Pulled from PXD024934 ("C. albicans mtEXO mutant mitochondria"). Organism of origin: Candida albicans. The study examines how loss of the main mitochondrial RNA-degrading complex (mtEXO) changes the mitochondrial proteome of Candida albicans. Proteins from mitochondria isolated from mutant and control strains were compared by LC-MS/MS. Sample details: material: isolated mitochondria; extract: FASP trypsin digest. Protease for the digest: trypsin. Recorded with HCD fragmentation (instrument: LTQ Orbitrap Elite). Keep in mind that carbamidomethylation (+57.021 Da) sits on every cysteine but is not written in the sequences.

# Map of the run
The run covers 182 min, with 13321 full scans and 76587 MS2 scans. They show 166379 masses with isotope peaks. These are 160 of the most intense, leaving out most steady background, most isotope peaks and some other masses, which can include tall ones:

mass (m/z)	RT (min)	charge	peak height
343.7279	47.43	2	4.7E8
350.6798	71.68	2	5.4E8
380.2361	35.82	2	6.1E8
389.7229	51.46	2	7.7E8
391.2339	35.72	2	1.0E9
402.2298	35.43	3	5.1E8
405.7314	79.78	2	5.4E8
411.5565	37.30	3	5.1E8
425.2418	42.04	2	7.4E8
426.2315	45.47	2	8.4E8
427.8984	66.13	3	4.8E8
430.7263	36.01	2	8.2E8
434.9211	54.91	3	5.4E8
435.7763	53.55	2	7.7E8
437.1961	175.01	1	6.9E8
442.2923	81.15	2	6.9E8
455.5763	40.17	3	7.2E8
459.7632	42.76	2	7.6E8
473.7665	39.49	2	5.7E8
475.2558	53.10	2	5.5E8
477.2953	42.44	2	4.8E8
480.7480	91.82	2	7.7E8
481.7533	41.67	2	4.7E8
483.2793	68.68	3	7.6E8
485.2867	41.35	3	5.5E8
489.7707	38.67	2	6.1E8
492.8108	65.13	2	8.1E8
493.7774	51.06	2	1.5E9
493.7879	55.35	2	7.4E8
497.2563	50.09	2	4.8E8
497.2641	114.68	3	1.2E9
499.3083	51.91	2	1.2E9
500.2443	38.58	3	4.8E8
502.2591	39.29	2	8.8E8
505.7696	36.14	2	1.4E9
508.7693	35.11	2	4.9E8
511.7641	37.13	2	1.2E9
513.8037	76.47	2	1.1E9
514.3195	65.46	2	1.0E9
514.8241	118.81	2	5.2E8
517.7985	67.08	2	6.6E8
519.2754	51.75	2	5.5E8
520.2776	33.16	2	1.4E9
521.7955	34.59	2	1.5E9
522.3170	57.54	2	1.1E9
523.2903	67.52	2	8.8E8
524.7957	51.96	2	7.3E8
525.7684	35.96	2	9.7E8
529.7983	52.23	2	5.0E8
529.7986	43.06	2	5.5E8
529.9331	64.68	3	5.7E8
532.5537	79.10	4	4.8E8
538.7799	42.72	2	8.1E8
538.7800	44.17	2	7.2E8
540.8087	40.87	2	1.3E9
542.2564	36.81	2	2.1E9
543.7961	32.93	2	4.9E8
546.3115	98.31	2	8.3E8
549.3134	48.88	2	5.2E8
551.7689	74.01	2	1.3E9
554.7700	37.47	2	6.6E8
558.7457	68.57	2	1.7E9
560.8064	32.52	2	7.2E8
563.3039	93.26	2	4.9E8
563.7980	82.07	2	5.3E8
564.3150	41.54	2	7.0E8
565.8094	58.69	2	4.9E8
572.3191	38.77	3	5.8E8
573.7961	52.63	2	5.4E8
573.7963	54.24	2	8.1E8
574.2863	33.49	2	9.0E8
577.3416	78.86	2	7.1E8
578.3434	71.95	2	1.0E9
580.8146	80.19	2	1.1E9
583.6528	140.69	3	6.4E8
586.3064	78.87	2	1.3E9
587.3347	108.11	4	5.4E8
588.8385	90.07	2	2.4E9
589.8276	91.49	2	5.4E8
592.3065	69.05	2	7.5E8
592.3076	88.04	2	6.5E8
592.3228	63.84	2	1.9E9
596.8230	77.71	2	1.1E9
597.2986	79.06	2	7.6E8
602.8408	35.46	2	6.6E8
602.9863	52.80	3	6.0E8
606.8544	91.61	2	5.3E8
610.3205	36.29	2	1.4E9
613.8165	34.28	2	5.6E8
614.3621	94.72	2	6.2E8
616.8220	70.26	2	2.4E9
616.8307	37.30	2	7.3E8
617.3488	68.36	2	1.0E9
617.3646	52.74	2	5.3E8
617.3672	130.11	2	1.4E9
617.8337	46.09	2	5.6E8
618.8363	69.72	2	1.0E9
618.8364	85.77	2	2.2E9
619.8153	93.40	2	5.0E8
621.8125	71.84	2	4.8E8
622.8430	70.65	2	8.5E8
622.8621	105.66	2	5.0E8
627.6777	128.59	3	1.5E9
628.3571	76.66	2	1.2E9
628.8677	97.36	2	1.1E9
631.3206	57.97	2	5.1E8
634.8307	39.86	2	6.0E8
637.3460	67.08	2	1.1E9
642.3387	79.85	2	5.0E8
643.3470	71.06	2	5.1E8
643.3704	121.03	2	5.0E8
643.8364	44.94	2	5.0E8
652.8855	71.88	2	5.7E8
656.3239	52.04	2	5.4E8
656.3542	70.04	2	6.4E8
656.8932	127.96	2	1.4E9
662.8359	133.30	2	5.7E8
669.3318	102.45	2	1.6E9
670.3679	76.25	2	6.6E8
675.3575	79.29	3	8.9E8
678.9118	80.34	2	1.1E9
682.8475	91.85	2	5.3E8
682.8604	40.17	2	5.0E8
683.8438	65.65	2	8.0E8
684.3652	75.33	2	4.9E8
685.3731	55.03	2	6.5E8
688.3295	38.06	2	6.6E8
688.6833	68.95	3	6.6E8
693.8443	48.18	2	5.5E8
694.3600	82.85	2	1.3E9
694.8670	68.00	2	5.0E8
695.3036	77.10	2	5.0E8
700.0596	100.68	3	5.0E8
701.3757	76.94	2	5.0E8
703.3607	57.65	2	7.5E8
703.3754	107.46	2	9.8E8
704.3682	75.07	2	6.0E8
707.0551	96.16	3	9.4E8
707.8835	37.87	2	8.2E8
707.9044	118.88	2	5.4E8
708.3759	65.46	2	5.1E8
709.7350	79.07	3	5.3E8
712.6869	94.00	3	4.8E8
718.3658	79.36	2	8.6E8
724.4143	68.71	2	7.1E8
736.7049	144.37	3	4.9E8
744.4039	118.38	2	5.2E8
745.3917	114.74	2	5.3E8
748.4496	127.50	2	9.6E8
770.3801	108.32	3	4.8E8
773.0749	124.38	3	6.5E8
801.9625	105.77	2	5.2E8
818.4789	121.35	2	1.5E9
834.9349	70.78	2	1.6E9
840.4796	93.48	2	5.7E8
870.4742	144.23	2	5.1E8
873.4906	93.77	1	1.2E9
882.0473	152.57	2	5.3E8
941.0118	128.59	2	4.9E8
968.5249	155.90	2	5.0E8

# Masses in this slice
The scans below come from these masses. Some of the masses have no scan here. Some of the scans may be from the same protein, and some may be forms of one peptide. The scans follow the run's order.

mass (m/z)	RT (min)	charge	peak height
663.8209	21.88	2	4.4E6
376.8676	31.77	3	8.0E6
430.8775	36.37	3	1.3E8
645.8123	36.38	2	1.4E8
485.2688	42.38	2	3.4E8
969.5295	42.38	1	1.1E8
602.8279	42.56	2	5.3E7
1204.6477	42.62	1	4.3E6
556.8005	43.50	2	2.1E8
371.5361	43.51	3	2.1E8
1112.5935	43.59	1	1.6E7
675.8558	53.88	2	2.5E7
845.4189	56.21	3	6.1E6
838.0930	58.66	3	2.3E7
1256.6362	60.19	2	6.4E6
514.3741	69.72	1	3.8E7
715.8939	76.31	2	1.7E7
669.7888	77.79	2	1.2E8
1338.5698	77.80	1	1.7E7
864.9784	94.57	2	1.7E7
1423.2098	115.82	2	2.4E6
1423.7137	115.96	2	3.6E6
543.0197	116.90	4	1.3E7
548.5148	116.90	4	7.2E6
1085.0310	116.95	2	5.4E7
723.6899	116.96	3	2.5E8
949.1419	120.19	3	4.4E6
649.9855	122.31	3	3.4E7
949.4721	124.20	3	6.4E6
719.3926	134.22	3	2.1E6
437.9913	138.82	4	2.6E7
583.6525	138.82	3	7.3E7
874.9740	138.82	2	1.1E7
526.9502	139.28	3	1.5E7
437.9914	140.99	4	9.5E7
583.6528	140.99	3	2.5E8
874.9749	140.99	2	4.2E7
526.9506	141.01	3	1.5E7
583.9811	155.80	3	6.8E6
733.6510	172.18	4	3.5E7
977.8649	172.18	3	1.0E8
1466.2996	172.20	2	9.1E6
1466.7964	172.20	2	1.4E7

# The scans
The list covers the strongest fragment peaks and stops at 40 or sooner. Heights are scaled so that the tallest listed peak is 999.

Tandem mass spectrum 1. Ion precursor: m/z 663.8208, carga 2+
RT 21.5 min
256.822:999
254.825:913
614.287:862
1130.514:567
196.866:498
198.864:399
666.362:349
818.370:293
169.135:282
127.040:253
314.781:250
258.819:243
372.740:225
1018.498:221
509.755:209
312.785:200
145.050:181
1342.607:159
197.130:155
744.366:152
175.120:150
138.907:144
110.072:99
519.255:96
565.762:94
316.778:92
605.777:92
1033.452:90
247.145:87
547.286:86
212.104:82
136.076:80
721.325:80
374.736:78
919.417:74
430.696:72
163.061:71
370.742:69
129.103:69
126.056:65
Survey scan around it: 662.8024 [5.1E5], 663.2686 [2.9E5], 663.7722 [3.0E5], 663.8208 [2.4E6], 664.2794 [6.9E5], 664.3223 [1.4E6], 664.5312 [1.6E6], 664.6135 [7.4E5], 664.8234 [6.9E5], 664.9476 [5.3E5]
Proposed peptides: {"VPPNTPSDEQSR": 0.99}
Protein: Acetyl-CoA hydrolase (ACH1, P83773)
Peak labels:
  614.287 y11^2+
  1130.514 y10
  818.370 y7
  169.135 a2
  197.130 b2
  175.120 y1
  519.255 y4
  565.762 y10^2+
  605.777 y11-NH3^2+
  1033.452 y9
  919.417 y8

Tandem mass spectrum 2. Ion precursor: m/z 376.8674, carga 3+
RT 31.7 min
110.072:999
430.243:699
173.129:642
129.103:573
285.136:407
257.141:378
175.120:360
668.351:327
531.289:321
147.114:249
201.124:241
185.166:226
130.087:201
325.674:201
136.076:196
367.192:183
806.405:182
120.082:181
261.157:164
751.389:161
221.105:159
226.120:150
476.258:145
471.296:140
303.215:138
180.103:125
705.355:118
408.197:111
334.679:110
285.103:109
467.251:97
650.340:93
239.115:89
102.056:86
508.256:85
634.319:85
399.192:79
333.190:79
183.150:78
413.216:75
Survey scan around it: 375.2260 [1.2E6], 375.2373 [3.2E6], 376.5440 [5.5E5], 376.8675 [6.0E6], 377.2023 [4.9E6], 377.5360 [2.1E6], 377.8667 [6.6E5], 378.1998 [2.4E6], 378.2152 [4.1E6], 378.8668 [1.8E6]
Proposed peptides: {"LSIM(+15.99)HTPSAR": 0.99}
Protein: Acetyl-CoA hydrolase (ACH1, P83773)
Peak labels:
  110.072 Imm-H
  430.243 y4
  173.129 a2
  257.141 y5-H2O^2+
  175.120 y1
  668.351 y6
  531.289 y5
  201.124 b2
  325.674 y6-H2O^2+
  751.389 y7-CH4SO
  221.105 int(HT-H2O)
  476.258 y9-CH4SO^2+
  408.197 y7^2+
  334.679 y6^2+
  285.103 int(M(+15.99)H)
  650.340 y6-H2O
  239.115 int(HT)
  508.256 y9^2+
  399.192 y7-H2O^2+
  333.190 y3
  413.216 y4-NH3

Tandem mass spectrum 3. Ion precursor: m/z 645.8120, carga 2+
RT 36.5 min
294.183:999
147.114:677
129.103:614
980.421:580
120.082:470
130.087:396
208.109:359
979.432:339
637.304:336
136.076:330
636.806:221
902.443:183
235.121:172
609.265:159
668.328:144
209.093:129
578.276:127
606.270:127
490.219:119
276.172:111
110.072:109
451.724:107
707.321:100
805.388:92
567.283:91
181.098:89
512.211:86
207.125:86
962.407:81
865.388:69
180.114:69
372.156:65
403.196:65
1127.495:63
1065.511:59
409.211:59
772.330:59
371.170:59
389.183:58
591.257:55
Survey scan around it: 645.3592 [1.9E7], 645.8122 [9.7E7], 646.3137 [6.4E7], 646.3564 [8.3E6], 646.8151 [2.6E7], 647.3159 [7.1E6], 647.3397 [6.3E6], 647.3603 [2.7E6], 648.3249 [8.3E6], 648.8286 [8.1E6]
Proposed peptides: {"QPYPHTSADFK": 0.99}
Protein: Acetyl-CoA hydrolase (ACH1, P83773)
Peak labels:
  294.183 y2
  147.114 y1
  129.103 y1-H2O
  980.421 b9-NH3
  120.082 Imm-F
  130.087 y1-NH3
  208.109 b2-H2O
  979.432 b9-H2O
  637.304 precursor-NH3^2+
  136.076 Imm-Y
  636.806 precursor-H2O^2+
  902.443 y8
  235.121 int(PH)
  609.265 int(PHTSAD)
  668.328 y6
  209.093 b2-NH3
  606.270 b5-NH3
  490.219 b9-H2O^2+
  276.172 y2-H2O
  110.072 Imm-H
  451.724 y8^2+
  707.321 b6-NH3
  805.388 y7
  567.283 y5
  207.125 int(PH-CO)
  865.388 b8-NH3
  372.156 b3-NH3
  403.196 y7^2+
  1065.511 y9
  409.211 y3
  371.170 b3-H2O
  389.183 b3

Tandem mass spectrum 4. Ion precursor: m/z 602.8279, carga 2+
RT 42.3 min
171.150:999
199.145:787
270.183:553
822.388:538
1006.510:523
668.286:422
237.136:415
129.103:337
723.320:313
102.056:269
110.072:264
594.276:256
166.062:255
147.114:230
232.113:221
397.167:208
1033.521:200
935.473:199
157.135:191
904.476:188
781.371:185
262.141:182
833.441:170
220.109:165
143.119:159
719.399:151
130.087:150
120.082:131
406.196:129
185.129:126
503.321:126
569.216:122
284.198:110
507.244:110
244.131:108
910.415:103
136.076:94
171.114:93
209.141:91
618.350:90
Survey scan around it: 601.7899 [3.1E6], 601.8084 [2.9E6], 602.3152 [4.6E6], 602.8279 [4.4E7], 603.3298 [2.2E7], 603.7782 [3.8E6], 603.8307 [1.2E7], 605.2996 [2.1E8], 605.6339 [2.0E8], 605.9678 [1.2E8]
Proposed peptides: {"VVAIVESTSGDK": 0.99}
Protein: Acetyl-CoA hydrolase (ACH1, P83773)
Peak labels:
  171.150 a2
  199.145 b2
  270.183 b3
  822.388 y8
  1006.510 y10
  129.103 y1-H2O
  723.320 y7
  102.056 Imm-E
  594.276 y6
  147.114 y1
  935.473 y9
  157.135 int(AI-CO)
  262.141 y2
  143.119 int(VA-CO)
  130.087 y1-NH3
  406.196 y4
  185.129 int(AI)
  284.198 int(VAI)
  507.244 y5
  244.131 y2-H2O
  171.114 int(VA)

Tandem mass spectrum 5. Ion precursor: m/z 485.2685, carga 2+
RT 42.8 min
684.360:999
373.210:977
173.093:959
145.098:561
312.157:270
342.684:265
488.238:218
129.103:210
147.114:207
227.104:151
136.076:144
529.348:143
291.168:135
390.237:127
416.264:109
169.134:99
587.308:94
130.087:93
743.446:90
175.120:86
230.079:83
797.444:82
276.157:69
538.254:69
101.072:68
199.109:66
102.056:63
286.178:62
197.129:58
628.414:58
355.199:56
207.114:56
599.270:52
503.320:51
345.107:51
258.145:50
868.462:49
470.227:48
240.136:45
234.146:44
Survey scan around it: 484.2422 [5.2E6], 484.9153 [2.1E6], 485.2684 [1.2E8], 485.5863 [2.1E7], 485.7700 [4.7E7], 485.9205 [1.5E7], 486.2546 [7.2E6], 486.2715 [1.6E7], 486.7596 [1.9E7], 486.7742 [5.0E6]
Proposed peptides: {"TAIPVDPEK": 0.99}
Protein: Acetyl-CoA hydrolase (ACH1, P83773)
Peak labels:
  684.360 y6
  373.210 y3
  173.093 b2
  145.098 a2
  312.157 int(PVD)
  342.684 y6^2+
  488.238 y4
  129.103 y1-H2O
  147.114 y1
  227.104 int(PE)
  169.134 int(PV-CO)
  587.308 y5
  130.087 y1-NH3
  797.444 y7
  276.157 y2
  538.254 int(PVDPE)
  199.109 int(PE-CO)
  102.056 Imm-E
  286.178 b3
  197.129 int(PV)
  355.199 y3-H2O
  258.145 y2-H2O
  470.227 y4-H2O

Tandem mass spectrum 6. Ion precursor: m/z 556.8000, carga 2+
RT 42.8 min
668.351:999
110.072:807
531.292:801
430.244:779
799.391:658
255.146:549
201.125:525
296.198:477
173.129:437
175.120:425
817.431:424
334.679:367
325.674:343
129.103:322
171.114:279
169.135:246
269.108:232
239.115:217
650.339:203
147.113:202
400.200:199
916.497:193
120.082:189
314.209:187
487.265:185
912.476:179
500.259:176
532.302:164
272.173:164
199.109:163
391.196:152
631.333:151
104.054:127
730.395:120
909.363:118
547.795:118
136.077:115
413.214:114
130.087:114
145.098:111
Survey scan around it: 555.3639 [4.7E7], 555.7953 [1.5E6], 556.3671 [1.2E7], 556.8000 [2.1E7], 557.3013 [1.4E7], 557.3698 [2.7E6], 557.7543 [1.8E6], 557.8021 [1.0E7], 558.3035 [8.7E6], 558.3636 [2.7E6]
Compared with scan 2, this peptide measures about 15.99 Da lighter. Shared peaks include that scan's b2, y1, y4, y5, y6 and y6^2+. Moved by the same mass, divided by the ion's charge: scan 2's y7^2+ to 400.200, y9^2+ to 500.259.
Proposed peptides: {"LSIMHTPSAR": 0.99}
Protein: Acetyl-CoA hydrolase (ACH1, P83773)
Peak labels:
  668.351 y6
  110.072 Imm-H
  531.292 y5
  430.244 y4
  799.391 y7
  201.125 b2
  296.198 b3-H2O
  173.129 a2
  175.120 y1
  334.679 y6^2+
  325.674 y6-H2O^2+
  171.114 int(TP-CO)
  269.108 int(MH)
  239.115 int(HT)
  650.339 y6-H2O
  400.200 y7^2+
  314.209 b3
  912.476 y8
  500.259 y9^2+
  199.109 int(TP)
  391.196 y7-H2O^2+
  104.054 Imm-M
  547.795 precursor-H2O^2+
  413.214 y4-NH3

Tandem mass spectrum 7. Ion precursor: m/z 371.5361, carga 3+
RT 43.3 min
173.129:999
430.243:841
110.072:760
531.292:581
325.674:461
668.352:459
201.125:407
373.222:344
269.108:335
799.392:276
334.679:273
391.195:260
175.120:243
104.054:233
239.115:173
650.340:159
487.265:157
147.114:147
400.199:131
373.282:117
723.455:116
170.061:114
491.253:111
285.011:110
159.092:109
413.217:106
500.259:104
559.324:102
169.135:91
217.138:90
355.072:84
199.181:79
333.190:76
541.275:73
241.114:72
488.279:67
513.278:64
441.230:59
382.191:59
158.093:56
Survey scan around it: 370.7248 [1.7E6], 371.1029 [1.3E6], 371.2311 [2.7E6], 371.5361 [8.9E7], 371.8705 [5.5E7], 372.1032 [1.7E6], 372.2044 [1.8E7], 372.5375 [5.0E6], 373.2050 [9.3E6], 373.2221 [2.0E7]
Same neutral mass as scan 6, in a different charge state and at about the same time. Recurring here: scan 6's y1, y4, y5, y6, y6^2+, y7, y7^2+ and y9^2+.
Proposed peptides: {"LSIMHTPSAR": 0.99}
Protein: Acetyl-CoA hydrolase (ACH1, P83773)
Peak labels:
  173.129 a2
  430.243 y4
  110.072 Imm-H
  531.292 y5
  325.674 y6-H2O^2+
  668.352 y6
  201.125 b2
  269.108 int(MH)
  799.392 y7
  334.679 y6^2+
  391.195 y7-H2O^2+
  175.120 y1
  104.054 Imm-M
  239.115 int(HT)
  650.340 y6-H2O
  400.199 y7^2+
  491.253 y9-H2O^2+
  413.217 y4-NH3
  500.259 y9^2+
  333.190 y3
  241.114 int(MH-CO)
  513.278 y5-H2O
  382.191 int(IMH)
  158.093 y1-NH3

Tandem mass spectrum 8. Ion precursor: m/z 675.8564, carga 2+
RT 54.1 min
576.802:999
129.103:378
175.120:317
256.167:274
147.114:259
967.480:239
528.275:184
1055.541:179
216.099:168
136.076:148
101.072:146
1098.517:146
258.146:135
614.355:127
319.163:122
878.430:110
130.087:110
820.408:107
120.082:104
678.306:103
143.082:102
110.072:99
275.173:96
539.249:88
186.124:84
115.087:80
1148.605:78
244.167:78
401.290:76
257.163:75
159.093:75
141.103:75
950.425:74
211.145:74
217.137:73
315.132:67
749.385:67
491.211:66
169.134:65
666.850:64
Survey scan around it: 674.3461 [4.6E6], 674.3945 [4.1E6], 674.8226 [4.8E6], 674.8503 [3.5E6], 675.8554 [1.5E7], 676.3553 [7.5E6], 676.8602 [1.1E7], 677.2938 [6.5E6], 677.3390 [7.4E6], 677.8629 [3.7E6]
Proposed peptides: {"REELSSIFNQK": 0.80}
Peak labels:
  129.103 y1-H2O
  147.114 y1
  528.275 b4
  101.072 Imm-Q
  258.146 y2-NH3
  130.087 y1-NH3
  120.082 Imm-F
  275.173 y2
  257.163 y2-H2O
  666.850 precursor-H2O^2+

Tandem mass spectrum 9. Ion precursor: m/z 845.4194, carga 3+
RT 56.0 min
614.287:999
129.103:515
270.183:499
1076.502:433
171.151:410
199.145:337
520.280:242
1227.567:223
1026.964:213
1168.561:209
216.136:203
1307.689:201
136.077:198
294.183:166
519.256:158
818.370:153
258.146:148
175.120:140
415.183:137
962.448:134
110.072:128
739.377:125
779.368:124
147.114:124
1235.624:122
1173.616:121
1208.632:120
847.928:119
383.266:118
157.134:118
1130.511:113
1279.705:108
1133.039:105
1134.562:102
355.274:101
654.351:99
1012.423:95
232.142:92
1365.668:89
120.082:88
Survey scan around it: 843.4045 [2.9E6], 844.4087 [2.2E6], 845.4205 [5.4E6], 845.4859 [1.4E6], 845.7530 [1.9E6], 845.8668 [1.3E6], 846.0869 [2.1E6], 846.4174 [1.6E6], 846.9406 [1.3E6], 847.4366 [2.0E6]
Proposed peptides: {"VVAIVESTSGDKVPPNTPSDEQSR plus a sodium ion in place of a proton (+21.982 Da), site not determined": 0.40}
Protein: Acetyl-CoA hydrolase (ACH1, P83773), if the peptide is right
Peak labels:
  614.287 y11^2+
  270.183 b3
  1076.502 y20^2+
  171.151 a2
  199.145 b2
  1227.567 y11
  1026.964 y19^2+
  1168.561 y22^2+
  1307.689 b13
  294.183 int(VPP)
  519.256 y4
  818.370 y7
  175.120 y1
  962.448 y18^2+
  1208.632 b12
  383.266 b4
  1130.511 y10
  1133.039 y21^2+
  355.274 a4
  654.351 b13^2+

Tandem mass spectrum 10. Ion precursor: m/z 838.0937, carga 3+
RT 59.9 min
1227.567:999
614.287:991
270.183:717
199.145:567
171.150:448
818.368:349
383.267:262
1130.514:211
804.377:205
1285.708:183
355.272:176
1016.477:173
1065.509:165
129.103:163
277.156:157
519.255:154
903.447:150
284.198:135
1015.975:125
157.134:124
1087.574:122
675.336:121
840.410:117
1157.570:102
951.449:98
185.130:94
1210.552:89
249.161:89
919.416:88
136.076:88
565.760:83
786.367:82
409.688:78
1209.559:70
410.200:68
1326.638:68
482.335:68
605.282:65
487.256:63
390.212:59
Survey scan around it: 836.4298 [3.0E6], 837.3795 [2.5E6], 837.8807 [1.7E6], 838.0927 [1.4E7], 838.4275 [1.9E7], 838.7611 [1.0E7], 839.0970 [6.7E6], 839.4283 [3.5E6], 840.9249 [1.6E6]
Against scan 1, this peptide measures about 1185.63 Da heavier. Shared peaks include scan 1's y4, y7, y8, y10, y10^2+ and y11^2+.
Proposed peptides: {"VVAIVESTSGDKVPPNTPSDEQSR": 0.99}
Protein: Acetyl-CoA hydrolase (ACH1, P83773)
Peak labels:
  1227.567 y11
  614.287 y11^2+
  270.183 b3
  199.145 b2
  171.150 a2
  818.368 y7
  383.267 b4
  1130.514 y10
  1285.708 b13
  355.272 a4
  1016.477 y19^2+ M+1
  1065.509 y20^2+
  519.255 y4
  284.198 int(VAI)
  1015.975 y19^2+
  157.134 int(AI-CO)
  1157.570 y22^2+
  951.449 y18^2+
  185.130 int(AI)
  1210.552 y11-H2O M+1
  919.416 y8
  565.760 y10^2+
  409.688 y7^2+
  1209.559 y11-H2O
  1326.638 y12
  482.335 b5
  605.282 y11-H2O^2+
  390.212 y3

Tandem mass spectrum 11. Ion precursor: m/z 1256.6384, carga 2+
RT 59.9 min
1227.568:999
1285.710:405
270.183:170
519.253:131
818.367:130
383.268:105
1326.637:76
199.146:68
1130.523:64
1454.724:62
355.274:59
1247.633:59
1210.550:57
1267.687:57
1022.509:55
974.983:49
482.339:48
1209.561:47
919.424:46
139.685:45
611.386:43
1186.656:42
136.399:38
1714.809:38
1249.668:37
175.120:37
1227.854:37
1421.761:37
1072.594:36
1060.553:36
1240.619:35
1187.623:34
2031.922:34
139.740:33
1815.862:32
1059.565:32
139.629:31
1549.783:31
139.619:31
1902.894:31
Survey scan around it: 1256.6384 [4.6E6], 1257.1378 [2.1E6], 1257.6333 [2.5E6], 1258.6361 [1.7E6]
The same neutral mass as scan 10, at another charge and at about the same time. Recurring here: scan 10's b5, b13, y4, y7, y8, y10, y11 and y12.
Proposed peptides: {"VVAIVESTSGDKVPPNTPSDEQSR": 0.99}
Protein: Acetyl-CoA hydrolase (ACH1, P83773)
Peak labels:
  1227.568 y11
  1285.710 b13
  270.183 b3
  519.253 y4
  818.367 y7
  383.268 b4
  1326.637 y12
  199.146 b2
  1130.523 y10
  1454.724 y13
  355.274 a4
  1247.633 precursor-H2O^2+
  1210.550 y11-NH3
  1267.687 b13-H2O
  482.339 b5
  1209.561 y11-H2O
  919.424 y8
  611.386 b6
  1186.656 b12
  175.120 y1

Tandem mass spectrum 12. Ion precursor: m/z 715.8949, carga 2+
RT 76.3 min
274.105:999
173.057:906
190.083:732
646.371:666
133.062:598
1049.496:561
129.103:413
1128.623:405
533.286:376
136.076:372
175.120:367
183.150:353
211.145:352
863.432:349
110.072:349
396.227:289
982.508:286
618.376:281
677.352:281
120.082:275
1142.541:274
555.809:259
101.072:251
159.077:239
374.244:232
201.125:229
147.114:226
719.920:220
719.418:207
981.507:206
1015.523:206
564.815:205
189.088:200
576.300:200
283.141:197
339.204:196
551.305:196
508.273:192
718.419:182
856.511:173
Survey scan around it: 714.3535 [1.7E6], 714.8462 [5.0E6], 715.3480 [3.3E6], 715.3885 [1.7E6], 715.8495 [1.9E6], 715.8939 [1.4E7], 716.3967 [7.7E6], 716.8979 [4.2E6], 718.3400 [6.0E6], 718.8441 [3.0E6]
Proposed peptides: {"LPANLHPLQSGIGN": 0.98}
Protein: Acetyl-CoA hydrolase (ACH1, P83773)
Peak labels:
  173.057 y2-NH3
  190.083 y2
  646.371 b6
  133.062 y1
  1128.623 b11
  533.286 int(PANLH)
  183.150 a2
  211.145 b2
  110.072 Imm-H
  396.227 b4
  618.376 a6
  555.809 b11-H2O^2+
  101.072 Imm-Q
  564.815 b11^2+
  283.141 int(PAN)
  339.204 int(PLQ)
  856.511 b8

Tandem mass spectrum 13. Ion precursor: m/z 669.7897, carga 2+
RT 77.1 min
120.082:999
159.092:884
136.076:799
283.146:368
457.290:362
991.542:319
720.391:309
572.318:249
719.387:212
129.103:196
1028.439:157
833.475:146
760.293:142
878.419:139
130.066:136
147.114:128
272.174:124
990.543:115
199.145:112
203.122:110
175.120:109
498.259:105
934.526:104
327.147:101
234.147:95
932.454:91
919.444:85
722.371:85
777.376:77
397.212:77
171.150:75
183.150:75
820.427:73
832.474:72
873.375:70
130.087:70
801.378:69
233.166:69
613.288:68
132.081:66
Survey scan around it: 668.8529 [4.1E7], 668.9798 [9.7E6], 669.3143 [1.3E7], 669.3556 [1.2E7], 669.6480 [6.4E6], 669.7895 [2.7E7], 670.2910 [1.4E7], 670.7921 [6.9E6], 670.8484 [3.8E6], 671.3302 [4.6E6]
Proposed peptides: {"FYDNWDTYSK": 0.99}
Protein: Acetyl-CoA hydrolase (ACH1, P83773)
Peak labels:
  120.082 Imm-F
  159.092 Imm-W
  136.076 Imm-Y
  283.146 a2
  129.103 y1-H2O
  1028.439 y8
  147.114 y1
  498.259 y4
  234.147 y2
  397.212 y3
  130.087 y1-NH3
  613.288 y5

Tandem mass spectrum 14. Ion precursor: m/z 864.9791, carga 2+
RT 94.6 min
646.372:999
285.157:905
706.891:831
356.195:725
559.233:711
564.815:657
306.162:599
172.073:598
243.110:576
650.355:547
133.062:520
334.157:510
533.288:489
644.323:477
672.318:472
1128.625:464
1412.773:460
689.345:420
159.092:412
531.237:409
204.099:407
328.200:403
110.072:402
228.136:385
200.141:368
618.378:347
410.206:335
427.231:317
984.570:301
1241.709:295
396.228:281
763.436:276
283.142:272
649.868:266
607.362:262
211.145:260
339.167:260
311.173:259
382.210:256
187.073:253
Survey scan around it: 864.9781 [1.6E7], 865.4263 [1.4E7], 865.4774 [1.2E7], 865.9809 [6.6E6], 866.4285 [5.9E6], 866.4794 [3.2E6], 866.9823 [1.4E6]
Compared with scan 12, this peptide measures about 298.17 Da heavier. Recurring here: scan 12's b2, b4, b6, b11, b11^2+ and y1.
Proposed peptides: {"LPANLHPLQSGIGNIAN": 0.99}
Protein: Acetyl-CoA hydrolase (ACH1, P83773)
Peak labels:
  646.372 b6
  285.157 int(IGN)
  706.891 b14^2+
  356.195 int(GNIA)
  564.815 b11^2+
  133.062 y1
  533.288 int(PANLH)
  1128.625 b11
  1412.773 b14
  204.099 y2
  110.072 Imm-H
  228.136 int(GIG)
  618.378 a6
  984.570 b9
  1241.709 b12
  396.228 b4
  763.436 b15^2+
  283.142 int(PAN)
  649.868 b13^2+
  211.145 b2
  187.073 y2-NH3

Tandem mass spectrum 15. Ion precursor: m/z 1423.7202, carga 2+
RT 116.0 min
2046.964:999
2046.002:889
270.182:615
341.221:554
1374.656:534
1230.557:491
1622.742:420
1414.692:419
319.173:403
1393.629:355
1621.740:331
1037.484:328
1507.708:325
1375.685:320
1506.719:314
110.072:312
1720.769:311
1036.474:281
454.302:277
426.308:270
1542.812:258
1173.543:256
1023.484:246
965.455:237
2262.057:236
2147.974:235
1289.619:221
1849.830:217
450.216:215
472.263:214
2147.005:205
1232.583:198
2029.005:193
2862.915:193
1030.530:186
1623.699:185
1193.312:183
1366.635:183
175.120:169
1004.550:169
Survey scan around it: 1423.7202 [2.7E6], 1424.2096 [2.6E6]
Proposed peptides: {"LGVIAMNTPVEVDIYGHANSTNVMGSR as its M+1 isotope": 0.60, "LGVIAMN(+0.98)TPVEVDIYGHANSTNVMGSR": 0.25}
Protein: Acetyl-CoA hydrolase (ACH1, P83773)
Peak labels, taking the likeliest candidate:
  2046.002 y19
  270.182 b3
  341.221 int(GVIA)
  1230.557 y12
  1622.742 y15 M+1
  1414.692 precursor-NH3^2+
  319.173 y3
  1393.629 y13
  1621.740 y15
  1037.484 y10 M+1
  1506.719 y14
  110.072 Imm-H
  1036.474 y10
  454.302 b5
  426.308 a5
  1173.543 y11
  1023.484 y19^2+
  965.455 y9
  1849.830 y17
  450.216 y4
  2147.005 y20
  1366.635 y26^2+
  175.120 y1

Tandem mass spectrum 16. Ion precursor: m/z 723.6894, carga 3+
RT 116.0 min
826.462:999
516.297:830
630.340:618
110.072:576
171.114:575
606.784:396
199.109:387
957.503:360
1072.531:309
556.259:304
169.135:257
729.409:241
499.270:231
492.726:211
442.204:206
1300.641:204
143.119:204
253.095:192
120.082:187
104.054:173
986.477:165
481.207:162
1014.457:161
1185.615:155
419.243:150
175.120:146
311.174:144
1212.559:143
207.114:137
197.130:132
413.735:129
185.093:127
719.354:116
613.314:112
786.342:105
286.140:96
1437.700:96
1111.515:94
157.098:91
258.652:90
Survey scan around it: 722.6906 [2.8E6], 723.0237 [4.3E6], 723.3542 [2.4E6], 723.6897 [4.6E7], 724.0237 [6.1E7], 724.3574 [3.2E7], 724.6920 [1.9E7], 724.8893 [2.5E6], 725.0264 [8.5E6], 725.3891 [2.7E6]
Proposed peptides: {"TPSFEGIHDIDMPVNPPFR": 0.99}
Protein: Acetyl-CoA hydrolase (ACH1, P83773)
Peak labels:
  826.462 y7
  516.297 y4
  630.340 y5
  110.072 Imm-H
  171.114 a2
  606.784 b11^2+
  199.109 b2
  957.503 y8
  1072.531 y9
  169.135 int(PV-CO)
  729.409 y6
  499.270 y4-NH3
  492.726 b9^2+
  1300.641 y11
  253.095 int(HD)
  120.082 Imm-F
  104.054 Imm-M
  481.207 int(HDID)
  1185.615 y10
  419.243 y3
  175.120 y1
  311.174 int(PVN)
  1212.559 b11
  197.130 int(PV)
  413.735 y7^2+
  185.093 int(PS)
  719.354 y12^2+
  613.314 y5-NH3
  286.140 b3
  1437.700 y12
  157.098 int(PS-CO)
  258.652 y4^2+

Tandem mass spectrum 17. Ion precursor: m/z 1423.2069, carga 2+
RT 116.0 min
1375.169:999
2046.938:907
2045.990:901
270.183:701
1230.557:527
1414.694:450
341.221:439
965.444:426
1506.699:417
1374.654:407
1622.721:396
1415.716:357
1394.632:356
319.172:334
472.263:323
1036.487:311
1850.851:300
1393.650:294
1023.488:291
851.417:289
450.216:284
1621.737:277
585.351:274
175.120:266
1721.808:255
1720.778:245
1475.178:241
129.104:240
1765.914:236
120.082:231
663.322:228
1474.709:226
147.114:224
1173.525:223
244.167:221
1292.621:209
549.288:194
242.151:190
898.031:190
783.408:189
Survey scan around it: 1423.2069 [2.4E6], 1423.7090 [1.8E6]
Proposed peptides: {"LGVIAMNTPVEVDIYGHANSTNVMGSR": 0.98}
Protein: Acetyl-CoA hydrolase (ACH1, P83773)
Peak labels:
  2045.990 y19
  270.183 b3
  1230.557 y12
  1414.694 precursor-NH3^2+
  341.221 int(GVIA)
  965.444 y9
  1506.699 y14
  319.172 y3
  1036.487 y10
  1393.650 y13
  1023.488 y19^2+
  851.417 y8
  450.216 y4
  1621.737 y15
  585.351 b6
  175.120 y1
  1720.778 y16
  663.322 y6
  1173.525 y11
  1292.621 b25^2+
  549.288 y5
  783.408 b8-NH3

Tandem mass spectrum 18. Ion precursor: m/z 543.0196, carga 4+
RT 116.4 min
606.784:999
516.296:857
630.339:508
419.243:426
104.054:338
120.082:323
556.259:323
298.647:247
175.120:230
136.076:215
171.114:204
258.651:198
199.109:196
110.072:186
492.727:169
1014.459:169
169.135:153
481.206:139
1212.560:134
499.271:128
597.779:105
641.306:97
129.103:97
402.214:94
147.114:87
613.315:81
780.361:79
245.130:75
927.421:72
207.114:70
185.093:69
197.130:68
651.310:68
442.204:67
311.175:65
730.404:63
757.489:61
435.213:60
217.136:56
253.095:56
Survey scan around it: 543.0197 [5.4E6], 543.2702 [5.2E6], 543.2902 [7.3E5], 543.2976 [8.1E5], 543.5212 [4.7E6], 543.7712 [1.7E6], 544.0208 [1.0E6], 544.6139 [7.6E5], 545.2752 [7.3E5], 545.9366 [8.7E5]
The same neutral mass as scan 16, in a different charge state and at about the same time. Shared peaks include that scan's b9^2+, b11, b11^2+, y1, y3, y4, y4^2+ and y5.
Proposed peptides: {"TPSFEGIHDIDMPVNPPFR": 0.90}
Protein: Acetyl-CoA hydrolase (ACH1, P83773)
Peak labels:
  606.784 b11^2+
  516.296 y4
  630.339 y5
  419.243 y3
  104.054 Imm-M
  120.082 Imm-F
  175.120 y1
  171.114 a2
  258.651 y4^2+
  199.109 b2
  110.072 Imm-H
  492.727 b9^2+
  169.135 int(PV-CO)
  481.206 int(HDID)
  1212.560 b11
  499.271 y4-NH3
  597.779 b11-H2O^2+
  402.214 y3-NH3
  613.315 y5-NH3
  245.130 int(PF)
  185.093 int(PS)
  197.130 int(PV)
  311.175 int(PVN)
  435.213 b8^2+
  217.136 int(PF-CO)
  253.095 int(HD)

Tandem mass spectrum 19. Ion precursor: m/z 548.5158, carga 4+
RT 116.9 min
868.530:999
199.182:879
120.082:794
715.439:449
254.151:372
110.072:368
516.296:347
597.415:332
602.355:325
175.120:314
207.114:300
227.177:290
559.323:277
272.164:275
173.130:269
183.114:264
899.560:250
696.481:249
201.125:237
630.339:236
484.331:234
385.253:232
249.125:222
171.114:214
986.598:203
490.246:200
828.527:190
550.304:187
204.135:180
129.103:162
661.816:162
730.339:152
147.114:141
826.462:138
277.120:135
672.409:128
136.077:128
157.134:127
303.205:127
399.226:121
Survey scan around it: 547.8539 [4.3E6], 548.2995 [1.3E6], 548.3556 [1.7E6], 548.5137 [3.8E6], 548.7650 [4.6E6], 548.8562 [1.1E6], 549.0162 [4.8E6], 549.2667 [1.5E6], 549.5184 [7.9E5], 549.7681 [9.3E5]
Proposed peptides: {"TPSFEGIHDIDMPVNPPFR + a sodium ion in place of a proton (+21.982 Da) (site open)": 0.40}
Protein: Acetyl-CoA hydrolase (ACH1, P83773), if the peptide is right
Peak labels:
  120.082 Imm-F
  110.072 Imm-H
  516.296 y4
  175.120 y1
  630.339 y5
  171.114 a2
  661.816 y11^2+
  826.462 y7

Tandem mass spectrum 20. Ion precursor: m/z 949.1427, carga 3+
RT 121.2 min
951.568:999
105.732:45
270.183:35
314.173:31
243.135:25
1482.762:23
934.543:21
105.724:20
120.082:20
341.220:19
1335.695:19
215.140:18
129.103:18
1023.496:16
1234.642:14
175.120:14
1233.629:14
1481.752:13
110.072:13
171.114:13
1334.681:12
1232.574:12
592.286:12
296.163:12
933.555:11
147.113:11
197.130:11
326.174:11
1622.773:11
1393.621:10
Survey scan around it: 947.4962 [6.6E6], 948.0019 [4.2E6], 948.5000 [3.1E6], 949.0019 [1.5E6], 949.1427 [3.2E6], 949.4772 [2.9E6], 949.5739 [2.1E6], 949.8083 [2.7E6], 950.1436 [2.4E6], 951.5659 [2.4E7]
The same neutral mass as scan 17, in a different charge state, but 5 min later. The peaks in common include that scan's b3, y1, y13 and y19^2+.
Proposed peptides: {"LGVIAMNTPVEVDIYGHANSTNVMGSR": 0.60}
Protein: Acetyl-CoA hydrolase (ACH1, P83773), if the peptide is right
Peak labels:
  270.183 b3
  1023.496 y19^2+
  175.120 y1
  110.072 Imm-H
  171.114 b2
  1393.621 y13

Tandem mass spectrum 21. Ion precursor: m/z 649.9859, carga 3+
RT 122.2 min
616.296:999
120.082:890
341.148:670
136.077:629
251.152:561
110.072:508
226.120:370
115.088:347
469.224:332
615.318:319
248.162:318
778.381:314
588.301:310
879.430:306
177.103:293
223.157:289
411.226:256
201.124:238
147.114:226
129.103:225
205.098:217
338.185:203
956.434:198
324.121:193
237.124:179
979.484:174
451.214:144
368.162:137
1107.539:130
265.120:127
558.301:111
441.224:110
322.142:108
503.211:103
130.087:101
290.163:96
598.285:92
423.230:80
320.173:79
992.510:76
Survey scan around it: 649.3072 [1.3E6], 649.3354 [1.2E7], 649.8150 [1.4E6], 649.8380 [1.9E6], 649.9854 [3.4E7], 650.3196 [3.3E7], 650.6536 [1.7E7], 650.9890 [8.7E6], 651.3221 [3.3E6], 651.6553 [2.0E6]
Proposed peptides: {"HLSMFPQDLTYGFYTK": 0.99}
Protein: Acetyl-CoA hydrolase (ACH1, P83773)
Peak labels:
  616.296 b5
  120.082 Imm-F
  341.148 int(PQD)
  136.077 Imm-Y
  251.152 b2
  110.072 Imm-H
  226.120 int(PQ)
  469.224 b4
  615.318 y5
  248.162 y2
  778.381 y6
  588.301 a5
  879.430 y7
  177.103 int(GF-CO)
  223.157 a2
  411.226 y3
  201.124 int(LS)
  147.114 y1
  129.103 y1-H2O
  205.098 int(GF)
  338.185 b3
  956.434 b8
  237.124 int(TY-CO)
  451.214 b4-H2O
  368.162 int(YGF)
  1107.539 y9
  265.120 int(TY)
  558.301 y4
  322.142 int(TYG)
  130.087 y1-NH3
  598.285 b5-H2O
  320.173 b3-H2O
  992.510 y8

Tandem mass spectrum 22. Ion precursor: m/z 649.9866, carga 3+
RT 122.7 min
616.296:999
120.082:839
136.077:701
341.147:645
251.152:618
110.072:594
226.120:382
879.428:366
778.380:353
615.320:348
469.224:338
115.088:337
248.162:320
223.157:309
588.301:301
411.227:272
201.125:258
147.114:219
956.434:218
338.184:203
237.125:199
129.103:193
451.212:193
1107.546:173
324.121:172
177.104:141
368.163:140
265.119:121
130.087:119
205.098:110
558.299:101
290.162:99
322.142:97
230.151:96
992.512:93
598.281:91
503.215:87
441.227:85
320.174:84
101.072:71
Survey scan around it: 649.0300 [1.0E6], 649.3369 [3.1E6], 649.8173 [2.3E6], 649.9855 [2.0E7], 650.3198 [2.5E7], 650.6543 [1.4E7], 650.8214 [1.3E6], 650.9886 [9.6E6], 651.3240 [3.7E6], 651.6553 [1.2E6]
Same precursor as scan 21. Shared peaks include scan 21's y2, y3, y4, y5, y6, y7, y8 and y9.
Proposed peptides: {"HLSMFPQDLTYGFYTK": 0.99}
Protein: Acetyl-CoA hydrolase (ACH1, P83773)
Peak labels:
  616.296 b5
  120.082 Imm-F
  136.077 Imm-Y
  341.147 int(PQD)
  251.152 b2
  110.072 Imm-H
  226.120 int(PQ)
  879.428 y7
  778.380 y6
  615.320 y5
  469.224 b4
  248.162 y2
  223.157 a2
  588.301 a5
  411.227 y3
  201.125 int(LS)
  147.114 y1
  956.434 b8
  338.184 b3
  237.125 int(TY-CO)
  129.103 y1-H2O
  451.212 b4-H2O
  1107.546 y9
  177.104 int(GF-CO)
  368.163 int(YGF)
  265.119 int(TY)
  130.087 y1-NH3
  205.098 int(GF)
  558.299 y4
  322.142 int(TYG)
  230.151 y2-H2O
  992.512 y8
  598.281 b5-H2O
  320.174 b3-H2O
  101.072 Imm-Q

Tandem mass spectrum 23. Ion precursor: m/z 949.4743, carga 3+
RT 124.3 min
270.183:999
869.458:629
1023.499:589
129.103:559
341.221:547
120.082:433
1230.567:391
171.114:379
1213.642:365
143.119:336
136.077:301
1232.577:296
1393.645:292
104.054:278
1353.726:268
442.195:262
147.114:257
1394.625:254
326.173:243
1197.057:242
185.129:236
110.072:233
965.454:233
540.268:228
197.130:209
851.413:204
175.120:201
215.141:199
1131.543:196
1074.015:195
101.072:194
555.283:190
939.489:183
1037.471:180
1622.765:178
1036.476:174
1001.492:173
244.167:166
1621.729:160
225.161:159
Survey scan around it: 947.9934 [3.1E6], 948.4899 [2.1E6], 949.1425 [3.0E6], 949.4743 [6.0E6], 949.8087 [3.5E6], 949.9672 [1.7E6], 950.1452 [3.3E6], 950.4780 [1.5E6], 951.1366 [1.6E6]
Compared with scan 17, the neutral mass is about 1.00 Da heavier. Recurring here: that scan's y1, y8, y9, y10, y12, y13, y15 and y19^2+.
Proposed peptides: {"LGVIAMN(+0.98)TPVEVDIYGHANSTNVMGSR": 0.98}
Protein: Acetyl-CoA hydrolase (ACH1, P83773)
Peak labels:
  270.183 b3
  1023.499 y19^2+
  341.221 int(GVIA)
  1230.567 y12
  171.114 b2
  143.119 a2
  136.077 Imm-Y
  1232.577 y23^2+
  1393.645 y13
  104.054 Imm-M
  326.173 int(PVE)
  1197.057 y22^2+
  185.129 int(IA)
  110.072 Imm-H
  965.454 y9
  540.268 int(PVEVD)
  197.130 int(PV)
  851.413 y8
  175.120 y1
  1131.543 y21^2+
  1074.015 y20^2+
  1037.471 y10 M+1
  1036.476 y10
  1621.729 y15

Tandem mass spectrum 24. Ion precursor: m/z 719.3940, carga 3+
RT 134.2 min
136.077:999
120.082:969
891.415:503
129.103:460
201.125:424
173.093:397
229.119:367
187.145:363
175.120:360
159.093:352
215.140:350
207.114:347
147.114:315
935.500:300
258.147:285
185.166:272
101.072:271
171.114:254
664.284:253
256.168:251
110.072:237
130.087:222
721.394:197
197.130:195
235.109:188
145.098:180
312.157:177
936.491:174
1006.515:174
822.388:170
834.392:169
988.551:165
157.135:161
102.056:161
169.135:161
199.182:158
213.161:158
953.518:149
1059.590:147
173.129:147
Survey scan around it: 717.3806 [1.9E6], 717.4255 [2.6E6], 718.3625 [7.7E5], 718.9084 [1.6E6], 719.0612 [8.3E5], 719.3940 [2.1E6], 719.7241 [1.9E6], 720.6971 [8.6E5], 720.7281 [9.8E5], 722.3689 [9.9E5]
Proposed peptides: {"TAIPVDPEKVVAIVESTSGDK as its M+1 isotope": 0.85}
Protein: Acetyl-CoA hydrolase (ACH1, P83773)
Peak labels:
  129.103 y1-H2O
  173.093 b2
  147.114 y1
  935.500 y18^2+
  130.087 y1-NH3
  145.098 a2
  1006.515 y10
  822.388 y8
  102.056 Imm-E

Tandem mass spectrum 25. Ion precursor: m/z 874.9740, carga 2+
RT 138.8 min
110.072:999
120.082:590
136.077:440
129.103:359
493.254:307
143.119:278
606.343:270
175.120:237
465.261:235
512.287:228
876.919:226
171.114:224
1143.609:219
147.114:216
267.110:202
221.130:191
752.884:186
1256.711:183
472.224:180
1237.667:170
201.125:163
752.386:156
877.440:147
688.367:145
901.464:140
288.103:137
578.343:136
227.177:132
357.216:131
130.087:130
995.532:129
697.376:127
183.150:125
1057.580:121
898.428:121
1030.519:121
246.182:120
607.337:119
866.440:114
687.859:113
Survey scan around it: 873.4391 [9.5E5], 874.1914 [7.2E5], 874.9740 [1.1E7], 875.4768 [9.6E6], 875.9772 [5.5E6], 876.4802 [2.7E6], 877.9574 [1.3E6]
Proposed peptides: {"GIANHLIEFLEHEVK": 0.99}
Protein: Acetyl-CoA hydrolase (ACH1, P83773)
Peak labels:
  110.072 Imm-H
  120.082 Imm-F
  129.103 y1-H2O
  493.254 b5
  143.119 a2
  606.343 b6
  465.261 a5
  512.287 y4
  171.114 b2
  1143.609 y9
  147.114 y1
  267.110 int(EH)
  752.884 b13^2+ M+1
  1256.711 y10
  1237.667 b11
  752.386 b13^2+
  688.367 y11-H2O^2+
  901.464 y7
  578.343 a6
  227.177 int(LI)
  357.216 y3-H2O
  130.087 y1-NH3
  995.532 b9
  697.376 y11^2+
  1030.519 y8
  246.182 y2
  866.440 precursor-NH3^2+
  687.859 b12^2+

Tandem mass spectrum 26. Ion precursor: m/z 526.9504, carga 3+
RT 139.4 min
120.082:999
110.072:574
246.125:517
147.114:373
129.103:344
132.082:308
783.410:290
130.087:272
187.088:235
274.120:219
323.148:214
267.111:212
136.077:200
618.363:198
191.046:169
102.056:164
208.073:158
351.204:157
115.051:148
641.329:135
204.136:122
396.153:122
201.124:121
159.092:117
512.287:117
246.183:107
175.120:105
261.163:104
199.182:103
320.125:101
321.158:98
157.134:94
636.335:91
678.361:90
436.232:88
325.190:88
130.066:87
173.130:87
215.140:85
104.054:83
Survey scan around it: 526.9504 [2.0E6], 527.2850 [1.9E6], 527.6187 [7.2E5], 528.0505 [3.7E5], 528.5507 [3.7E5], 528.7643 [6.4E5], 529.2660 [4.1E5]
Compared with scan 25, the neutral mass is about 170.10 Da lighter. Recurring here: scan 25's y1, y2 and y4. Shifted by that mass: that scan's b5 to 323.148 (b3 here), b6 to 436.232 (b4 here).
Proposed peptides: {"ANHLIEFLEHEVK": 0.99}
Protein: Acetyl-CoA hydrolase (ACH1, P83773)
Peak labels:
  120.082 Imm-F
  110.072 Imm-H
  147.114 y1
  129.103 y1-H2O
  130.087 y1-NH3
  323.148 b3
  102.056 Imm-E
  641.329 y5
  396.153 int(EHE)
  512.287 y4
  246.183 y2
  678.361 b6
  436.232 b4

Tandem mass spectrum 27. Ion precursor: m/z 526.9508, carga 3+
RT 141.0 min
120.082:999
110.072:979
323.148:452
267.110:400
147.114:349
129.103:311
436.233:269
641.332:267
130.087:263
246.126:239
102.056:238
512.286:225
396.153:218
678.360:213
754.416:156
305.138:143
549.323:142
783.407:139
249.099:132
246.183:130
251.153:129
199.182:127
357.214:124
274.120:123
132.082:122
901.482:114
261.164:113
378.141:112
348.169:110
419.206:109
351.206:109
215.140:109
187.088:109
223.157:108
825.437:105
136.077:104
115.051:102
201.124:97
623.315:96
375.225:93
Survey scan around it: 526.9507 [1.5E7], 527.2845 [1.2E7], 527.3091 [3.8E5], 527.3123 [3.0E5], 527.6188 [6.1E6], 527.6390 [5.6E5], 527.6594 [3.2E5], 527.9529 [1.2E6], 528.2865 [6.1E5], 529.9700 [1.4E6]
Same precursor as scan 26, but 2 min later. Recurring here: that scan's b3, b4, b6, y1, y2, y4 and y5.
Proposed peptides: {"ANHLIEFLEHEVK": 0.99}
Protein: Acetyl-CoA hydrolase (ACH1, P83773)
Peak labels:
  120.082 Imm-F
  110.072 Imm-H
  323.148 b3
  267.110 int(EH)
  147.114 y1
  129.103 y1-H2O
  436.233 b4
  641.332 y5
  130.087 y1-NH3
  102.056 Imm-E
  512.286 y4
  396.153 int(EHE)
  678.360 b6
  754.416 y6
  305.138 b3-H2O
  549.323 b5
  249.099 int(EH-H2O)
  246.183 y2
  251.153 int(HL)
  357.214 y3-H2O
  901.482 y7
  378.141 int(EHE-H2O)
  419.206 b4-NH3
  223.157 int(HL-CO)
  825.437 b7
  623.315 y5-H2O
  375.225 y3

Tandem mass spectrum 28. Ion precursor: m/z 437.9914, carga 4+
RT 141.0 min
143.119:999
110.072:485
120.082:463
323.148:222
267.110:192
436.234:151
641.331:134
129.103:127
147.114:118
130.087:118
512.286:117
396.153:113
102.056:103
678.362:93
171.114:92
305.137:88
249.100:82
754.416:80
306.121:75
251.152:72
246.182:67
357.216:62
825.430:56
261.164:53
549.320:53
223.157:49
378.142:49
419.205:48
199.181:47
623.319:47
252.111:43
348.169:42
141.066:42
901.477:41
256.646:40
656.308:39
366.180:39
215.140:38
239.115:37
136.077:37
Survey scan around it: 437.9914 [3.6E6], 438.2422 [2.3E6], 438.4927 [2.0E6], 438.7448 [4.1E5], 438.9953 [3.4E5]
The same neutral mass as scan 25, in a different charge state, but 2 min later. The peaks in common include that scan's b2, y1, y2, y4 and y7.
Proposed peptides: {"GIANHLIEFLEHEVK": 0.99}
Protein: Acetyl-CoA hydrolase (ACH1, P83773)
Peak labels:
  143.119 a2
  110.072 Imm-H
  120.082 Imm-F
  323.148 int(ANH)
  267.110 int(EH)
  436.234 int(IANH)
  641.331 y5
  129.103 y1-H2O
  147.114 y1
  130.087 y1-NH3
  512.286 y4
  396.153 int(EHE)
  102.056 Imm-E
  171.114 b2
  249.100 int(EH-H2O)
  754.416 y6
  251.152 int(HL)
  246.182 y2
  357.216 y3-H2O
  223.157 int(HL-CO)
  378.142 int(EHE-H2O)
  623.319 y5-H2O
  252.111 int(NH)
  348.169 int(HEV-H2O)
  901.477 y7
  256.646 y4^2+
  366.180 int(HEV)
  239.115 int(EH-CO)

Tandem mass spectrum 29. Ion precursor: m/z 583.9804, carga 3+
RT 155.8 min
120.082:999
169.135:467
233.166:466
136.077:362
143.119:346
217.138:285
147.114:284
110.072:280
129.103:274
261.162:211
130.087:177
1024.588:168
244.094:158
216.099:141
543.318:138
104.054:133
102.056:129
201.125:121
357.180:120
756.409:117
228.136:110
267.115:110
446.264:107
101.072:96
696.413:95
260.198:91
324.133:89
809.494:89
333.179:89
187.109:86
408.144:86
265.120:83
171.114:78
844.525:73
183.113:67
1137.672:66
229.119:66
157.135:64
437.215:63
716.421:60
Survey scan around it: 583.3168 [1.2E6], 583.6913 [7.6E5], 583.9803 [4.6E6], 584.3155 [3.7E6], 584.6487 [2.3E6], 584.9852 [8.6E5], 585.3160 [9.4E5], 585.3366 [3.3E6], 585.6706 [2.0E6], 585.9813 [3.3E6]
Proposed peptides: unidentified

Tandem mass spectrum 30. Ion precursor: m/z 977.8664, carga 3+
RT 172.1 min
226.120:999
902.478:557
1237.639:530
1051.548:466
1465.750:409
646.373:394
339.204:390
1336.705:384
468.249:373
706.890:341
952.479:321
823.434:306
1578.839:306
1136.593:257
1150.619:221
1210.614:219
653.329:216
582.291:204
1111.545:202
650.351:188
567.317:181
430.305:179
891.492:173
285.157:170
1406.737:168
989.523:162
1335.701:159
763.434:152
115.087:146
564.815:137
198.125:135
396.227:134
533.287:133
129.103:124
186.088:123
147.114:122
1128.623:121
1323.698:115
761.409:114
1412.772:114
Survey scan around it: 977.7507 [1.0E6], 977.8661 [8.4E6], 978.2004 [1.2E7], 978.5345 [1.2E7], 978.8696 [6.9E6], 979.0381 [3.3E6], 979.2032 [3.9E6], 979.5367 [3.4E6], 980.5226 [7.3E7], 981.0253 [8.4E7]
Relative to scan 14, the neutral mass is about 1202.63 Da heavier. Recurring here: that scan's b4, b6, b11, b11^2+, b14, b14^2+ and b15^2+. Moved by the same mass: that scan's y1 to 1335.701 (y13 here), y2 to 1406.737 (y14 here).
Proposed peptides: {"LPANLHPLQSGIGNIANAVVEGLASSNFK": 0.90}
Protein: Acetyl-CoA hydrolase (ACH1, P83773)
Peak labels:
  1051.548 y10
  646.373 b6
  339.204 int(PLQ)
  706.890 b14^2+
  952.479 y9
  823.434 y8
  1150.619 y11
  653.329 y6
  582.291 y5
  891.492 b18^2+
  285.157 int(IGN)
  1406.737 y14
  1335.701 y13
  763.434 b15^2+
  564.815 b11^2+
  396.227 b4
  533.287 int(PANLH)
  129.103 y1-H2O
  186.088 int(AN)
  147.114 y1
  1128.623 b11
  1412.772 b14

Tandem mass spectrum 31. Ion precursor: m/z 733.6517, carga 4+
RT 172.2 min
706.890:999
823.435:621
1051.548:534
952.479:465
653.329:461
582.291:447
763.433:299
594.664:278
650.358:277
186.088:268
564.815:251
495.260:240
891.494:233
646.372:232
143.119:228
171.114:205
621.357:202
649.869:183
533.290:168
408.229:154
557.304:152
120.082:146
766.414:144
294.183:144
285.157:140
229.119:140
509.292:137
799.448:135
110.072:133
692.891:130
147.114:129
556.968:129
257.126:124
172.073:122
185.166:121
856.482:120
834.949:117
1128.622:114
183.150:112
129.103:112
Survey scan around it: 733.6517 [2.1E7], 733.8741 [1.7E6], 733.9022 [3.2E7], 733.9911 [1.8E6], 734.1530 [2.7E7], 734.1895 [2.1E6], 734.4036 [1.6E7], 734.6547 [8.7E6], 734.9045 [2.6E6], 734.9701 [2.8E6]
The same neutral mass as scan 30, at another charge and at about the same time. Recurring here: scan 30's b15^2+, b18^2+, y1, y5, y6, y8, y9 and y10.
Proposed peptides: {"LPANLHPLQSGIGNIANAVVEGLASSNFK": 0.99}
Protein: Acetyl-CoA hydrolase (ACH1, P83773)
Peak labels:
  706.890 b14^2+
  823.435 y8
  1051.548 y10
  952.479 y9
  653.329 y6
  582.291 y5
  763.433 b15^2+
  186.088 int(AN)
  564.815 b11^2+
  495.260 y4
  891.494 b18^2+
  646.372 b6
  143.119 int(GI-CO)
  171.114 int(GI)
  621.357 b12^2+
  649.869 b13^2+
  533.290 int(PANLH)
  408.229 y3
  120.082 Imm-F
  766.414 y7
  294.183 y2
  285.157 int(IGN)
  229.119 int(VE)
  110.072 Imm-H
  147.114 y1
  257.126 int(ANA)
  172.073 int(GN)
  1128.622 b11
  183.150 a2
  129.103 y1-H2O

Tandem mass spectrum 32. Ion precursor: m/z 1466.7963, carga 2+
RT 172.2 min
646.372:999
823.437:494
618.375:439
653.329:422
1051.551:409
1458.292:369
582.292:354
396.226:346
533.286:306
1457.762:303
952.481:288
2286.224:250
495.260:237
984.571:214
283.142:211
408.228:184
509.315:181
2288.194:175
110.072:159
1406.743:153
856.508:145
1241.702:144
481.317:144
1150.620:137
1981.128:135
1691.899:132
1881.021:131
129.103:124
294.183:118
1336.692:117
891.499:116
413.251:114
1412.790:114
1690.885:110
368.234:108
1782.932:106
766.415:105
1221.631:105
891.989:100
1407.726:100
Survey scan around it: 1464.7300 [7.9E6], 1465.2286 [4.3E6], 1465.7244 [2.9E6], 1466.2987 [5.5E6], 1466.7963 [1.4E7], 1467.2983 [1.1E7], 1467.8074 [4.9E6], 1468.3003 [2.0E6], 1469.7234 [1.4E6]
Proposed peptides: {"LPANLHPLQSGIGNIANAVVEGLASSNFK as its M+1 isotope": 0.99}
Protein: Acetyl-CoA hydrolase (ACH1, P83773)
Peak labels:
  646.372 b6
  823.437 y8
  618.375 a6
  653.329 y6
  1051.551 y10
  582.292 y5
  396.226 b4
  533.286 int(PANLH)
  952.481 y9
  2286.224 y23
  495.260 y4
  984.571 b9
  283.142 int(PAN)
  408.228 y3
  509.315 b5
  110.072 Imm-H
  1406.743 y14
  856.508 b8
  1241.702 b12
  481.317 a5
  1150.620 y11
  1691.899 y17 M+1
  129.103 y1-H2O
  294.183 y2
  891.499 b18^2+
  1690.885 y17
  368.234 a4
  766.415 y7

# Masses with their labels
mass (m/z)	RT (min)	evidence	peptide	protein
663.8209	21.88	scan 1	VPPNTPSDEQSR	ACH1
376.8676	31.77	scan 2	LSIM(+15.99)HTPSAR	ACH1
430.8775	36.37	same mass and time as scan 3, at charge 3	QPYPHTSADFK	ACH1
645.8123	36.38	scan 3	QPYPHTSADFK	ACH1
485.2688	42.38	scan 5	TAIPVDPEK	ACH1
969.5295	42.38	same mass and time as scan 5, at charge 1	TAIPVDPEK	ACH1
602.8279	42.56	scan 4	VVAIVESTSGDK	ACH1
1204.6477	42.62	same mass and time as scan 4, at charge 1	VVAIVESTSGDK	ACH1
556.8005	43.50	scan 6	LSIMHTPSAR	ACH1
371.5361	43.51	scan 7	LSIMHTPSAR	ACH1
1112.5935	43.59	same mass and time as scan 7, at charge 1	LSIMHTPSAR	ACH1
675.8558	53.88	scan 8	REELSSIFNQK (uncertain)	-
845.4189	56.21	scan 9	VVAIVESTSGDKVPPNTPSDEQSR with a sodium ion in place of a proton (+21.982 Da); the site is not settled (only a guess)	ACH1, if the peptide is right
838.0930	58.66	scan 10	VVAIVESTSGDKVPPNTPSDEQSR	ACH1
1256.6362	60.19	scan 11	VVAIVESTSGDKVPPNTPSDEQSR	ACH1
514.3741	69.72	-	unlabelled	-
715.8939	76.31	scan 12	LPANLHPLQSGIGN	ACH1
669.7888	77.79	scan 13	FYDNWDTYSK	ACH1
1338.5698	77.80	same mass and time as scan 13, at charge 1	FYDNWDTYSK	ACH1
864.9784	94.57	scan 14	LPANLHPLQSGIGNIAN	ACH1
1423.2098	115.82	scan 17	LGVIAMNTPVEVDIYGHANSTNVMGSR	ACH1
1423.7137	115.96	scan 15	LGVIAMNTPVEVDIYGHANSTNVMGSR as its M+1 isotope (uncertain)	ACH1
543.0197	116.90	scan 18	TPSFEGIHDIDMPVNPPFR	ACH1
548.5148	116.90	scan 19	TPSFEGIHDIDMPVNPPFR with a sodium ion in place of a proton (+21.982 Da); the site is not settled (only a guess)	ACH1, if the peptide is right
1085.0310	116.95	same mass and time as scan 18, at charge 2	TPSFEGIHDIDMPVNPPFR	ACH1
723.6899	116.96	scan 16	TPSFEGIHDIDMPVNPPFR	ACH1
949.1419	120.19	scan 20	LGVIAMNTPVEVDIYGHANSTNVMGSR (uncertain)	ACH1, if the peptide is right
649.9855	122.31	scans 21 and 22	HLSMFPQDLTYGFYTK	ACH1
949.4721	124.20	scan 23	LGVIAMN(+0.98)TPVEVDIYGHANSTNVMGSR	ACH1
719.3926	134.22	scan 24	TAIPVDPEKVVAIVESTSGDK as its M+1 isotope	ACH1
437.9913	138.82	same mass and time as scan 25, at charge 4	GIANHLIEFLEHEVK	ACH1
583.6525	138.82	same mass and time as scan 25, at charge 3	GIANHLIEFLEHEVK	ACH1
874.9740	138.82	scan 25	GIANHLIEFLEHEVK	ACH1
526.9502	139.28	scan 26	ANHLIEFLEHEVK	ACH1
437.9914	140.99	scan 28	GIANHLIEFLEHEVK	ACH1
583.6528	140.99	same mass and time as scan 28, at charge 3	GIANHLIEFLEHEVK	ACH1
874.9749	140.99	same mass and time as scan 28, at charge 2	GIANHLIEFLEHEVK	ACH1
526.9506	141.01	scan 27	ANHLIEFLEHEVK	ACH1
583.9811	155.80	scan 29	unlabelled	-
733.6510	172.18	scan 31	LPANLHPLQSGIGNIANAVVEGLASSNFK	ACH1
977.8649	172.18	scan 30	LPANLHPLQSGIGNIANAVVEGLASSNFK	ACH1
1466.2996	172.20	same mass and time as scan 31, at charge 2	LPANLHPLQSGIGNIANAVVEGLASSNFK	ACH1
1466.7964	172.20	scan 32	LPANLHPLQSGIGNIANAVVEGLASSNFK as its M+1 isotope	ACH1

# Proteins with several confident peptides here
- Scans 1, 2, 3, 4, 5, 6, 7, 10, 11, 12, 13, 14, 15, 16, 17, 18, 21, 22, 23, 24, 25, 26, 27, 28, 30, 31 and 32: 16 peptides of Acetyl-CoA hydrolase (ACH1, P83773). These scans cover residues 115-130, 181-210, 214-261, 265-293, 333-342, 361-387 and 404-413 of its 524 residues. Scans 9, 19 and 20 may belong here too.